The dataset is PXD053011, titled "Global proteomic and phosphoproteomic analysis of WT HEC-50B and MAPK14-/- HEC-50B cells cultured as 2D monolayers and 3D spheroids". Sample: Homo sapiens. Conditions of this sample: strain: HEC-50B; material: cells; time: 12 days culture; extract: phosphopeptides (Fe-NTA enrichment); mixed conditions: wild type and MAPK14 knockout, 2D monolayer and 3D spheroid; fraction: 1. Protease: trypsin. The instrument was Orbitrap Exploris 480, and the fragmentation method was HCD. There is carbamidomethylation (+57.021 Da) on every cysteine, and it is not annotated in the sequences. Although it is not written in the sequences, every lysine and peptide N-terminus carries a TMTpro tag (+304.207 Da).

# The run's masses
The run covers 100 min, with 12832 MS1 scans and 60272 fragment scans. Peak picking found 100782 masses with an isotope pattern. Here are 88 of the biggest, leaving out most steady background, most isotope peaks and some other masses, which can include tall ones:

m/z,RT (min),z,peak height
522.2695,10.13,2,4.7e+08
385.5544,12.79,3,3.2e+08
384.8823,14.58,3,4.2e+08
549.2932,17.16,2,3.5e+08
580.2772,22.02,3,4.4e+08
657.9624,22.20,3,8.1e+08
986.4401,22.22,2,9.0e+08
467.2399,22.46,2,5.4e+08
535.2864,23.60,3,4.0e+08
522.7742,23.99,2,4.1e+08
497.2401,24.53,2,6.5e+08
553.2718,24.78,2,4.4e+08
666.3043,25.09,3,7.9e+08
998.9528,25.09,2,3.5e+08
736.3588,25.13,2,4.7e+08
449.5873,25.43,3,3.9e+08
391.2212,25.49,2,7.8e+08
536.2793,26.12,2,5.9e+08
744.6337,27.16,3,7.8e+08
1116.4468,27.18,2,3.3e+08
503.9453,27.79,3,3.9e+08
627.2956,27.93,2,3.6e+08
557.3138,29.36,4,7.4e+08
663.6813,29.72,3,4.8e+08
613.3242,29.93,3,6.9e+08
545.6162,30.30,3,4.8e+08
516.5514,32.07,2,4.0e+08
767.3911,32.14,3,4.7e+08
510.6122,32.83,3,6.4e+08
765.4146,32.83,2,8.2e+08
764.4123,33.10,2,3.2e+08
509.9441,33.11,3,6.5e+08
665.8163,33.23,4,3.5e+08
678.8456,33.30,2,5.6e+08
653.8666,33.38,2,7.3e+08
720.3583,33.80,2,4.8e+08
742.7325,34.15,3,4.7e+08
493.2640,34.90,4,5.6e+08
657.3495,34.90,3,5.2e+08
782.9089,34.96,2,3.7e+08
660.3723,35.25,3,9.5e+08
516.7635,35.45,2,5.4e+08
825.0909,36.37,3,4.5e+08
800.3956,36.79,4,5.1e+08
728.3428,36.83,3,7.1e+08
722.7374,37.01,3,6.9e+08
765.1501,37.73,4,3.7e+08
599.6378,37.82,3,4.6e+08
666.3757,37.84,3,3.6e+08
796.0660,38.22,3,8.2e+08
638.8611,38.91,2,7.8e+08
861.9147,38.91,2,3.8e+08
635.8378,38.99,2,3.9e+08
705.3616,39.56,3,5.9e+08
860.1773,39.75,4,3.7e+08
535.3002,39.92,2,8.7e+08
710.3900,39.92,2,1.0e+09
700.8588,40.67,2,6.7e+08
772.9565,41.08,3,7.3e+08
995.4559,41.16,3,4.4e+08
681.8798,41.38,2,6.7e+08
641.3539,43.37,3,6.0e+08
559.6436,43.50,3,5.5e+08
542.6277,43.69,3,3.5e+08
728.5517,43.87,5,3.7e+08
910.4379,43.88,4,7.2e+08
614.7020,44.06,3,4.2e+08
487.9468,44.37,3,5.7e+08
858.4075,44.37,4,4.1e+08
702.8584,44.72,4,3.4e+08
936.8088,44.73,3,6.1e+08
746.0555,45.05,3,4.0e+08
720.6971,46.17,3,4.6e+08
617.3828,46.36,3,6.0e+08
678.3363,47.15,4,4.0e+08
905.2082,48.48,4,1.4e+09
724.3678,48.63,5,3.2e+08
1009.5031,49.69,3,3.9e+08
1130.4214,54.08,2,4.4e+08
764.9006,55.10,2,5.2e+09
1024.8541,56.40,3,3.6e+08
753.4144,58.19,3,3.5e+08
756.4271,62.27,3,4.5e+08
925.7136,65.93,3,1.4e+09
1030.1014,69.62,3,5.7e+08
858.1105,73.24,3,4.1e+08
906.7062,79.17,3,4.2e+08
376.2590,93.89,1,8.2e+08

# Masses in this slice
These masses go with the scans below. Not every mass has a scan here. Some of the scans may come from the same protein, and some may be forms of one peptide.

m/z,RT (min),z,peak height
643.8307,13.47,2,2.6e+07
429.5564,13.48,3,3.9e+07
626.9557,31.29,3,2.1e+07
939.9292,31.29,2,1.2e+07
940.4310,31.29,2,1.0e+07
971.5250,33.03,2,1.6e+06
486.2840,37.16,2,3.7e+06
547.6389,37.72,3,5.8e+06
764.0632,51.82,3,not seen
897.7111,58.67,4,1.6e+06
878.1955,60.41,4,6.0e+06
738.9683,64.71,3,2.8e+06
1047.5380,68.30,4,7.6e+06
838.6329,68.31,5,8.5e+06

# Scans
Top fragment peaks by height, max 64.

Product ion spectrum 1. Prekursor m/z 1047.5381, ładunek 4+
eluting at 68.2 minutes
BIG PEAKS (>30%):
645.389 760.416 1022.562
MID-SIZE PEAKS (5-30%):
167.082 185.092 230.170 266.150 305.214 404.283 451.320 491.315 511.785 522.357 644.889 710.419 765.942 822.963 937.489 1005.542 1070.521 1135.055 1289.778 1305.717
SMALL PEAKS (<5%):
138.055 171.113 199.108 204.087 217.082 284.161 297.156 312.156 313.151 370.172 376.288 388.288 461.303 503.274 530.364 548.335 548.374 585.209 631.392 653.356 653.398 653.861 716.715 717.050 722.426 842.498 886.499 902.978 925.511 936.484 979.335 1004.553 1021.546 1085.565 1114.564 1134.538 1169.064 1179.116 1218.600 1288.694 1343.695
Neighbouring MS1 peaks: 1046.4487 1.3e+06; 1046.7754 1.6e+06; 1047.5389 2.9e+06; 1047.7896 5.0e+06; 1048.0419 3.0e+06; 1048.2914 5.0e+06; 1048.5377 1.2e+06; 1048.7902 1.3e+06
Peak assignments: 645.389 is b4 | 1022.562 is y7 | 760.416 is b5 | 1305.717 is y10 | 522.357 is y2 | 451.320 is y1 | 937.489 is b13-H3PO4++ | 710.419 is y4 | 511.785 is y7++ | 404.283 is b1 | 822.963 is b11++ | 1289.778 is b7 | 167.082 is internal PS-H2O | 266.150 is internal VPS-H2O | 1070.521 is b15++ | 305.214 is whole tag | 491.315 is b2 | 185.092 is internal PS | 765.942 is b10++ | 1005.542 is y7-NH3 | 902.978 is b12++ | 297.156 is internal PAQ | 530.364 is internal PK | 722.426 is b9++ | 548.335 is b3 | 653.398 is y3 | 925.511 is y6 | 1288.694 is y10-NH3 | 1169.064 is b17-H2O++ | 171.113 is internal PT-CO | 284.161 is internal VPS | 653.861 is y10++ iso1 | 199.108 is internal PT | 1004.553 is y7-H2O | 1085.565 is b16-H3PO4++ | 217.082 is internal SE | 1218.600 is b18-H2O++ | 376.288 is a1 | 503.274 is y7-NH3++ | 653.356 is y10++ | 370.172 is internal PTNG | 313.151 is internal PTN
Plausible peptides: {"VSGPDPKPGSNCS[Phospho]PAQSVLSEVPSVPTNGMAK": 0.99}
From: Ubiquitin-like modifier-activating enzyme 1 (UBA1, P22314)

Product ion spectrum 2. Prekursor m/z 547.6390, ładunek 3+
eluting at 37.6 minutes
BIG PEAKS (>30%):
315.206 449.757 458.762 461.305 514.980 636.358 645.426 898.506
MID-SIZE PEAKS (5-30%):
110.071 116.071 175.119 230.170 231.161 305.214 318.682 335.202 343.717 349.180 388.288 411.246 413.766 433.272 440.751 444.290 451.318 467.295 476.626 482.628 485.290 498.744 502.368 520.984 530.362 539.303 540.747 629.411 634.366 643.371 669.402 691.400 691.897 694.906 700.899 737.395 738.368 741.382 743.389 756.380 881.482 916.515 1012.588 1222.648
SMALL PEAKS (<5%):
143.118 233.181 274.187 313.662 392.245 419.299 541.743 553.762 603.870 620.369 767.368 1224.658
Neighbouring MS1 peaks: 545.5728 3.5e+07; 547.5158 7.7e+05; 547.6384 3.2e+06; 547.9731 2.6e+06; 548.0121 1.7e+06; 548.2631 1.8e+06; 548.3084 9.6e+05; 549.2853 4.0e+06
Peak assignments: 449.757 is b6-H3PO4++ | 645.426 is y3 | 315.206 is b3-H3PO4++ | 898.506 is b6-H3PO4 | 514.980 is prec-H3PO4+++ | 530.362 is y2-H2O | 498.744 is b6++ | 305.214 is whole tag | 231.161 is b1++ | 116.071 is y1 | 343.717 is b4-H3PO4++ | 629.411 is b3-H3PO4 | 767.368 is b4-NH3 | 392.245 is b5-H3PO4++
Plausible peptides: {"RVS[Phospho]GPDPKP": 0.99}
From: Ubiquitin-like modifier-activating enzyme 1 (UBA1, P22314)

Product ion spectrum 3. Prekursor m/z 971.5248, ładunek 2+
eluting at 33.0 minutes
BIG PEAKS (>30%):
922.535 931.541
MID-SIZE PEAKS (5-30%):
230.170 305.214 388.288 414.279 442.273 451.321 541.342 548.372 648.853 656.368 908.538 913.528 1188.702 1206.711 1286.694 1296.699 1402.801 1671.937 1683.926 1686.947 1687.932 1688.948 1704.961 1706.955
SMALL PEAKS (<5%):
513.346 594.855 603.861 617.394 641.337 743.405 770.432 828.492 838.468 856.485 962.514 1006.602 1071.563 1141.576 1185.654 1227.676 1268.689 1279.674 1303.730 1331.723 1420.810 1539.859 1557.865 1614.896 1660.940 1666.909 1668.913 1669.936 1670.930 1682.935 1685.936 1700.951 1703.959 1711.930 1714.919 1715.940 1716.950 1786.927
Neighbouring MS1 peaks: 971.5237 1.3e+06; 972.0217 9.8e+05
Peak assignments: 922.535 is prec-H3PO4++ | 548.372 is y2 | 1296.699 is b9-H3PO4 | 656.368 is b3 | 442.273 is b1 | 1188.702 is y8-H3PO4 | 305.214 is whole tag | 414.279 is a1 | 451.321 is y1 | 1402.801 is y10-H3PO4 | 541.342 is b2 | 648.853 is b9-H3PO4++ | 1303.730 is y9-H3PO4 | 617.394 is y3-H3PO4 | 594.855 is y8-H3PO4++ | 856.485 is b5 | 743.405 is b4 | 1227.676 is b8 | 513.346 is a2 | 962.514 is prec-H2O++ | 838.468 is b5-H2O | 828.492 is a5
Plausible peptides: {"HVDSLSQRS[Phospho]PK": 0.99}
From: Septin-9 (SEPTIN9, Q9UHD8)

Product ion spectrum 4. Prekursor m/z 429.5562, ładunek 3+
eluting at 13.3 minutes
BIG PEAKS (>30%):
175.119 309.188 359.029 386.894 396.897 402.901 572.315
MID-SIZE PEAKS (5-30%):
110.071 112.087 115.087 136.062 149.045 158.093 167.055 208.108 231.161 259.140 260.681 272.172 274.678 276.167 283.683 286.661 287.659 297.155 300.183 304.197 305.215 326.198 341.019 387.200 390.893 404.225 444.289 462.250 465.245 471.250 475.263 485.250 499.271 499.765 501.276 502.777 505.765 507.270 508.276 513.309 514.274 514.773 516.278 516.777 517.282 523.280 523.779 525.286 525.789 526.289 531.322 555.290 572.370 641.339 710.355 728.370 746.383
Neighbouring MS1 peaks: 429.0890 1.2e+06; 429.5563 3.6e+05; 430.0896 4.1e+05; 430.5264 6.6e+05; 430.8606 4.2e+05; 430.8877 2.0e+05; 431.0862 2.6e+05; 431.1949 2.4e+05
Peak assignments: 572.315 is y5 | 309.188 is b3-H3PO4++ | 175.119 is y1 | 396.897 is prec-H3PO4+++ | 475.263 is y4 | 231.161 is b1++ | 404.225 is y3 | 112.087 is R-NH3 immonium | 641.339 is y6-H3PO4 | 158.093 is y1-NH3 | 276.167 is y2 | 259.140 is y2-NH3 | 286.661 is y5++ | 531.322 is b2-NH3 | 728.370 is y7-H3PO4 | 305.215 is whole tag | 274.678 is b2++ | 297.155 is internal PAQ | 387.200 is y3-NH3 | 555.290 is y5-NH3
Plausible peptides: {"RSS[Phospho]PAQTR": 0.98}
From: FAS-associated factor 1 (FAF1, Q9UNN5) (or a close relative)

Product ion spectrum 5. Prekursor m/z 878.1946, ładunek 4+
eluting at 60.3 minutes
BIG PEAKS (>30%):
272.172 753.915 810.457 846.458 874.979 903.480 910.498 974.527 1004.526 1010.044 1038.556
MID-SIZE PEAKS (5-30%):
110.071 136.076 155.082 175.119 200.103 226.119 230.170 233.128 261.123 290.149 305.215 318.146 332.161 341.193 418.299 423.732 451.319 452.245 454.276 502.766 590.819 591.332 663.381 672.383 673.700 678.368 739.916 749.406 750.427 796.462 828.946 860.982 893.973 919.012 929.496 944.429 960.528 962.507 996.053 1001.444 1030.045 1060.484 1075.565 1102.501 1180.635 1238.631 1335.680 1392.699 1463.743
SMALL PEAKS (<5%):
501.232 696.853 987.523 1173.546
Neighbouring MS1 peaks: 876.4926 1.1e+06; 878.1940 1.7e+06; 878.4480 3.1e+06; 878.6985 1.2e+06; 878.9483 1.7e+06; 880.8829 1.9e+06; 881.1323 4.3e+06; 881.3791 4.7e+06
Peak assignments: 874.979 is b13++ | 753.915 is b11++ | 974.527 is b15++ | 910.498 is b14++ | 810.457 is b12++ | 1038.556 is b17++ | 272.172 is y2 | 1004.526 is y10-H3PO4 | 903.480 is y9-H3PO4 | 1010.044 is b16++ | 846.458 is y8-H3PO4 | 233.128 is internal PY-CO | 136.076 is Y immonium | 672.383 is b10++ | 1075.565 is y11-H3PO4 | 155.082 is internal GP | 1392.699 is y14-H3PO4 | 1335.680 is y13-H3PO4 | 454.276 is y4-H3PO4 | 1030.045 is b17-NH3++ | 678.368 is y6-H3PO4 | 200.103 is internal AQ | 591.332 is y5-H3PO4 | 261.123 is internal PY | 226.119 is internal PAG | 1102.501 is y10 | 944.429 is y8 | 418.299 is b1 | 175.119 is y1 | 452.245 is y9-H3PO4++ | 1238.631 is y12-H3PO4 | 1463.743 is y15-H3PO4 | 502.766 is y10-H3PO4++ | 332.161 is internal PYA | 110.071 is H immonium | 318.146 is internal GPY | 663.381 is b10-H2O++ | 341.193 is y3-H3PO4 | 305.215 is whole tag | 749.406 is y7-H3PO4 | 423.732 is y8-H3PO4++ | 696.853 is y14-H3PO4++ | 501.232 is y9++ | 1173.546 is y11
Plausible peptides: {"LSLQERPAGSYLEAQAGPYATGPASHIS[Phospho]PR picked at isotope +1": 0.99}
From: Calcium/calmodulin-dependent protein kinase kinase 1 (CAMKK1, Q8N5S9)

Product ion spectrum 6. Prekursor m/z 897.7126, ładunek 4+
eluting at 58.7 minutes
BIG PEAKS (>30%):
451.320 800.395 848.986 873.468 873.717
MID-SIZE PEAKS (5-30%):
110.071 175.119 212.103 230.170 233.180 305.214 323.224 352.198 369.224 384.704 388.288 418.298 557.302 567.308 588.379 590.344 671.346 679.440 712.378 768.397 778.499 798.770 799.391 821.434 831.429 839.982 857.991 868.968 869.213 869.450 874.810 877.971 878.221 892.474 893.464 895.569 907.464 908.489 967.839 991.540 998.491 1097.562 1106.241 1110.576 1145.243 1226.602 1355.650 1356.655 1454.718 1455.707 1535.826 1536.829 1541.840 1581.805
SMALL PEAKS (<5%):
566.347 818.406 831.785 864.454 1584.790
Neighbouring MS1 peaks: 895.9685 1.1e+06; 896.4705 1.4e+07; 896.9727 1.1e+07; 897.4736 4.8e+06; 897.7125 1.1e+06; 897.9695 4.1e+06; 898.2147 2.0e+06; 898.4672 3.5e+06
Peak assignments: 768.397 is y7 | 869.450 is y8 | 590.344 is b3 | 998.491 is y9 | 369.224 is y3 | 352.198 is y3-NH3 | 305.214 is whole tag | 1097.562 is y10 | 418.298 is b1 | 1226.602 is y11 | 1356.655 is y12 iso1 | 671.346 is y6 | 384.704 is y7++ | 175.119 is y1 | 821.434 is b6 | 1454.718 is y13 | 1355.650 is y12 | 557.302 is y5 | 893.464 is prec-NH3++++
Plausible peptides: {"LGDSSGPALKRS[Phospho]FEVEEVETPNSTPPR": 0.60, "LGDS[Phospho]SGPALKRSFEVEEVETPNSTPPR": 0.25, "LGDSS[Phospho]GPALKRSFEVEEVETPNSTPPR": 0.15}
The peaks do not settle the modification site.
From: Septin-9 (SEPTIN9, Q9UHD8)

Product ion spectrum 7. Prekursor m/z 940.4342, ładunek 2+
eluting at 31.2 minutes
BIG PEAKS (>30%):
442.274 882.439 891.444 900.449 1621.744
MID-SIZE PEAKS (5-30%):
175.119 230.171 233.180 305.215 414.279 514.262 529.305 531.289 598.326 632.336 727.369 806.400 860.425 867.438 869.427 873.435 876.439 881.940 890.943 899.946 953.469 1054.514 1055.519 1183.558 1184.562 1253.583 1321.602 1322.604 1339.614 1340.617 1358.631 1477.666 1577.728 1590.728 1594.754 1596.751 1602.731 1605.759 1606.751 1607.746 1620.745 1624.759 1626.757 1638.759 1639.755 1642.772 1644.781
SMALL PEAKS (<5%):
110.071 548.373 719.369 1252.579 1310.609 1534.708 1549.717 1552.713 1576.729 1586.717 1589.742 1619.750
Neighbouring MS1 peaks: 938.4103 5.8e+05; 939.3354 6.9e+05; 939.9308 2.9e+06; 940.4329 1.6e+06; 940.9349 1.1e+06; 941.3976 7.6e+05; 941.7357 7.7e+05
Peak assignments: 891.444 is prec-H3PO4++ iso1 | 442.274 is b1 | 414.279 is a1 | 1340.617 is y13-H3PO4 iso1 | 531.289 is y5 | 305.215 is whole tag | 175.119 is y1 | 1055.519 is y10 iso1 | 1184.562 is y11 iso1 | 514.262 is y5-NH3 | 890.943 is prec-H3PO4++ | 1339.614 is y13-H3PO4 | 1253.583 is y12-H3PO4 iso1 | 529.305 is b2 | 1054.514 is y10 | 806.400 is y8 | 598.326 is b3-H3PO4 | 953.469 is y9 | 1183.558 is y11 | 727.369 is b4-H3PO4 | 632.336 is y6 | 719.369 is y7 | 1252.579 is y12-H3PO4 | 110.071 is H immonium
Plausible peptides: {"HSS[Phospho]ETFSSTPSATR picked at isotope +1": 0.99}
From: Insulin receptor substrate 1 (IRS1, P35568)

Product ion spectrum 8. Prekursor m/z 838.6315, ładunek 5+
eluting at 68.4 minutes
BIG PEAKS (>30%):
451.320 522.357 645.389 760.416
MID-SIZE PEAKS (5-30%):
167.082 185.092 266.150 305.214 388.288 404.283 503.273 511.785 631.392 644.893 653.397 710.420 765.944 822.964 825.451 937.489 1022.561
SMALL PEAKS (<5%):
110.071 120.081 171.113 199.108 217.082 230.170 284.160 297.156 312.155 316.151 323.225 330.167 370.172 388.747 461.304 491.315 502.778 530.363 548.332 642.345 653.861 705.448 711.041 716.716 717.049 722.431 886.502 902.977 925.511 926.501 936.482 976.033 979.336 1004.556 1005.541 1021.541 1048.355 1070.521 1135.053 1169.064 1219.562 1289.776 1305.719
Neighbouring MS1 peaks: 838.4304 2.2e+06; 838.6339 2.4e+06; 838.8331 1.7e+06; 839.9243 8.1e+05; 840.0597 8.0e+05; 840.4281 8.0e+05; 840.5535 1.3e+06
Peak assignments: 645.389 is b4 | 522.357 is y2 | 451.320 is y1 | 760.416 is b5 | 1022.561 is y7 | 822.964 is b11++ | 511.785 is y7++ | 710.420 is y4 | 937.489 is b13-H3PO4++ | 404.283 is b1 | 167.082 is internal PS-H2O | 266.150 is internal VPS-H2O | 185.092 is internal PS | 305.214 is whole tag | 503.273 is y7-NH3++ | 653.397 is y3 | 765.944 is b10++ | 530.363 is internal PK | 1005.541 is y7-NH3 | 1289.776 is b7 | 491.315 is b2 | 548.332 is b3 | 171.113 is internal PT-CO | 284.160 is internal VPS | 199.108 is internal PT | 297.156 is internal PAQ | 312.155 is internal LSE-H2O | 902.977 is b12++ | 1305.719 is y10 | 925.511 is y6 | 1021.541 is b15-H3PO4++ | 217.082 is internal SE | 1070.521 is b15++ | 722.431 is b9++ | 370.172 is internal PTNG | 1169.064 is b17-H2O++ | 1004.556 is y7-H2O | 330.167 is internal LSE | 316.151 is internal SEV | 502.778 is y7-H2O++
Plausible peptides: {"VSGPDPKPGSNCS[Phospho]PAQSVLSEVPSVPTNGMAK picked at isotope +2": 0.80, "VSGPDPKPGSNCS[Phospho]PAQ[Deamidated]SVLSEVPSVPTNGMAK picked at isotope +1": 0.20}
A deamidated peptide is hard to tell from a heavier isotope of the unmodified one.
From: Ubiquitin-like modifier-activating enzyme 1 (UBA1, P22314)

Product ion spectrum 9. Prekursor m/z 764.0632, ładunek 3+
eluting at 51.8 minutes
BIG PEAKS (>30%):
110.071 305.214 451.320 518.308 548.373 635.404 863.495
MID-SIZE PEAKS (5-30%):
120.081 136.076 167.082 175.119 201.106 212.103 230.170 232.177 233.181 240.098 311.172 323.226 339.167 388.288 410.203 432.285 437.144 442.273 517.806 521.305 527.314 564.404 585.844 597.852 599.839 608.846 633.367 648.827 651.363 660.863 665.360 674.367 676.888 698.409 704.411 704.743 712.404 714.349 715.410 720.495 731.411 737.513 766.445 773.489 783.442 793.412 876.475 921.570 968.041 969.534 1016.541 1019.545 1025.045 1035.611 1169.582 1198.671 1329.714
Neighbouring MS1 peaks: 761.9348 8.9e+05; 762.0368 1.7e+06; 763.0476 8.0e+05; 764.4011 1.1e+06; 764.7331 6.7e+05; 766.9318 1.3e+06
Peak assignments: 548.373 is y2 | 863.495 is y5 | 451.320 is y1 | 518.308 is b5-H3PO4++ | 635.404 is y3 | 305.214 is whole tag | 599.839 is b6-H3PO4++ | 665.360 is b7-H3PO4++ | 648.827 is b6++ | 731.411 is prec-H3PO4+++ | 766.445 is y4 | 1329.714 is b7-H3PO4 | 136.076 is Y immonium | 432.285 is b3-H3PO4++ | 714.349 is b7++ | 1198.671 is b6-H3PO4 | 1035.611 is b5-H3PO4 | 737.513 is b1
Plausible peptides: {"KGS[Phospho]GDYMPMSPK": 0.99}
From: Insulin receptor substrate 1 (IRS1, P35568)

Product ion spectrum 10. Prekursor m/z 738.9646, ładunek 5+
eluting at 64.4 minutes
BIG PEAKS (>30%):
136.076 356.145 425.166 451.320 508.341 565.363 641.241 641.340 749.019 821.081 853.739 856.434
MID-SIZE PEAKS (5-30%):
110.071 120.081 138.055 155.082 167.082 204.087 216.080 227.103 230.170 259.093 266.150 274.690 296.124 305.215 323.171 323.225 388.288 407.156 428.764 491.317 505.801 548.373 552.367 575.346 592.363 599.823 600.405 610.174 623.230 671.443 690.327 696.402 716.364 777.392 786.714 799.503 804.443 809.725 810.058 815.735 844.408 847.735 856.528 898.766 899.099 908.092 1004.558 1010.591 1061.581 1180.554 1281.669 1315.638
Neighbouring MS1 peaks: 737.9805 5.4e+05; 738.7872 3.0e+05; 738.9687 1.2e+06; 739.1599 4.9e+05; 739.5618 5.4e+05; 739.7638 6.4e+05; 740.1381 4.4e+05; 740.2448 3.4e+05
Peak assignments: 565.363 is y3 | 136.076 is Y immonium | 853.739 is b21+++ | 451.320 is y1 | 641.340 is b10-H3PO4++ | 749.019 is b18+++ | 508.341 is y2 | 856.434 is y5 | 696.402 is y4 | 690.327 is b10++ | 110.071 is H immonium | 592.363 is b3 | 786.714 is b19+++ | 1061.581 is b8 | 804.443 is b5 | 266.150 is internal PPA | 599.823 is b9++ | 305.215 is whole tag | 259.093 is internal EE | 908.092 is b22+++ | 1281.669 is b10-H3PO4 | 844.408 is y12-NH3++ | 491.317 is b2 | 1004.558 is b7 | 1315.638 is y9-H2O
Plausible peptides: {"SVTPDSLGHT[Phospho]PPARGEEELSNYICMGGK": 0.98}
From: Insulin receptor substrate 1 (IRS1, P35568)

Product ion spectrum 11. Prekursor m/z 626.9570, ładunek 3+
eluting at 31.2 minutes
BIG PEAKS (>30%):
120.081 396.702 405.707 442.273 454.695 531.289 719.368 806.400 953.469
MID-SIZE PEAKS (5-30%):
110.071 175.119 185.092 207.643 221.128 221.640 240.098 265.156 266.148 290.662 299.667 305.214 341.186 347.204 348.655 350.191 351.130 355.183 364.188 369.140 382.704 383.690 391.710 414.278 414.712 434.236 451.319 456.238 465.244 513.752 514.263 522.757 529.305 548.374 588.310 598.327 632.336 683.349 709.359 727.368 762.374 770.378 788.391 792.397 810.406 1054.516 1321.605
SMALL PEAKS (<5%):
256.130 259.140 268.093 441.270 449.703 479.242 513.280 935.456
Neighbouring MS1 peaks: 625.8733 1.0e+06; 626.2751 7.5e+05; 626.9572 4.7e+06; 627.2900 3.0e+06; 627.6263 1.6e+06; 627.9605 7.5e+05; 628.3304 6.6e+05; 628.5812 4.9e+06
Peak assignments: 806.400 is y8 | 531.289 is y5 | 442.273 is b1 | 719.368 is y7 | 953.469 is y9 | 120.081 is F immonium | 454.695 is b5-H2O++ | 221.640 is b1++ | 364.188 is b4-H3PO4++ | 414.278 is a1 | 632.336 is y6 | 514.263 is y5-NH3 | 175.119 is y1 | 299.667 is b3-H3PO4++ | 266.148 is y5++ | 434.236 is y4 | 1054.516 is y10 | 305.214 is whole tag | 529.305 is b2 | 788.391 is y8-H2O | 110.071 is H immonium | 265.156 is b2++ | 414.712 is b5-H3PO4++ | 598.327 is b3-H3PO4 | 348.655 is b3++ | 727.368 is b4-H3PO4 | 185.092 is internal PS | 347.204 is y3 | 513.280 is y5-H2O | 935.456 is y9-H2O | 259.140 is y2-NH3 | 256.130 is internal PSA
Plausible peptides: {"HSS[Phospho]ETFSSTPSATR": 0.99}
From: Insulin receptor substrate 1 (IRS1, P35568)

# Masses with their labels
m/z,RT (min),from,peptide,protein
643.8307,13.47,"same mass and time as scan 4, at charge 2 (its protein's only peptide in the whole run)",RSS[Phospho]PAQTR,FAF1 (or a close relative) (rests on one peptide)
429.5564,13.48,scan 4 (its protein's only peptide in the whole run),RSS[Phospho]PAQTR,FAF1 (or a close relative) (rests on one peptide)
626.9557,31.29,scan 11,HSS[Phospho]ETFSSTPSATR,IRS1
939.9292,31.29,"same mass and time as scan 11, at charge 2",HSS[Phospho]ETFSSTPSATR,IRS1
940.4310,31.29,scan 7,HSS[Phospho]ETFSSTPSATR picked at isotope +1,IRS1
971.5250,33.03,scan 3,HVDSLSQRS[Phospho]PK,SEPTIN9
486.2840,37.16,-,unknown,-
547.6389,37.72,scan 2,RVS[Phospho]GPDPKP,UBA1
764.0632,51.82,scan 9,KGS[Phospho]GDYMPMSPK,IRS1
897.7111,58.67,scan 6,LGDSSGPALKRS[Phospho]FEVEEVETPNSTPPR (site uncertain),SEPTIN9
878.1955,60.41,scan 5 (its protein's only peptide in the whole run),LSLQERPAGSYLEAQAGPYATGPASHIS[Phospho]PR picked at isotope +1,CAMKK1 (rests on one peptide)
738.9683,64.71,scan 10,SVTPDSLGHT[Phospho]PPARGEEELSNYICMGGK,IRS1
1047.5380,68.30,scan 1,VSGPDPKPGSNCS[Phospho]PAQSVLSEVPSVPTNGMAK,UBA1
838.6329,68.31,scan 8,VSGPDPKPGSNCS[Phospho]PAQSVLSEVPSVPTNGMAK picked at isotope +2 (uncertain),UBA1

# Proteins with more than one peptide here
- Scans 1, 2 and 8: 2 peptides of Ubiquitin-like modifier-activating enzyme 1 (UBA1, P22314). These scans cover residues 11-43 of its 1058 residues.
- Scans 3 and 6: 2 peptides of Septin-9 (SEPTIN9, Q9UHD8). These scans cover residues 19-45 and 77-87 of its 586 residues.
- Scans 7, 9, 10 and 11: 3 peptides of Insulin receptor substrate 1 (IRS1, P35568). These scans cover residues 444-471, 627-638 and 1099-1112 of its 1242 residues.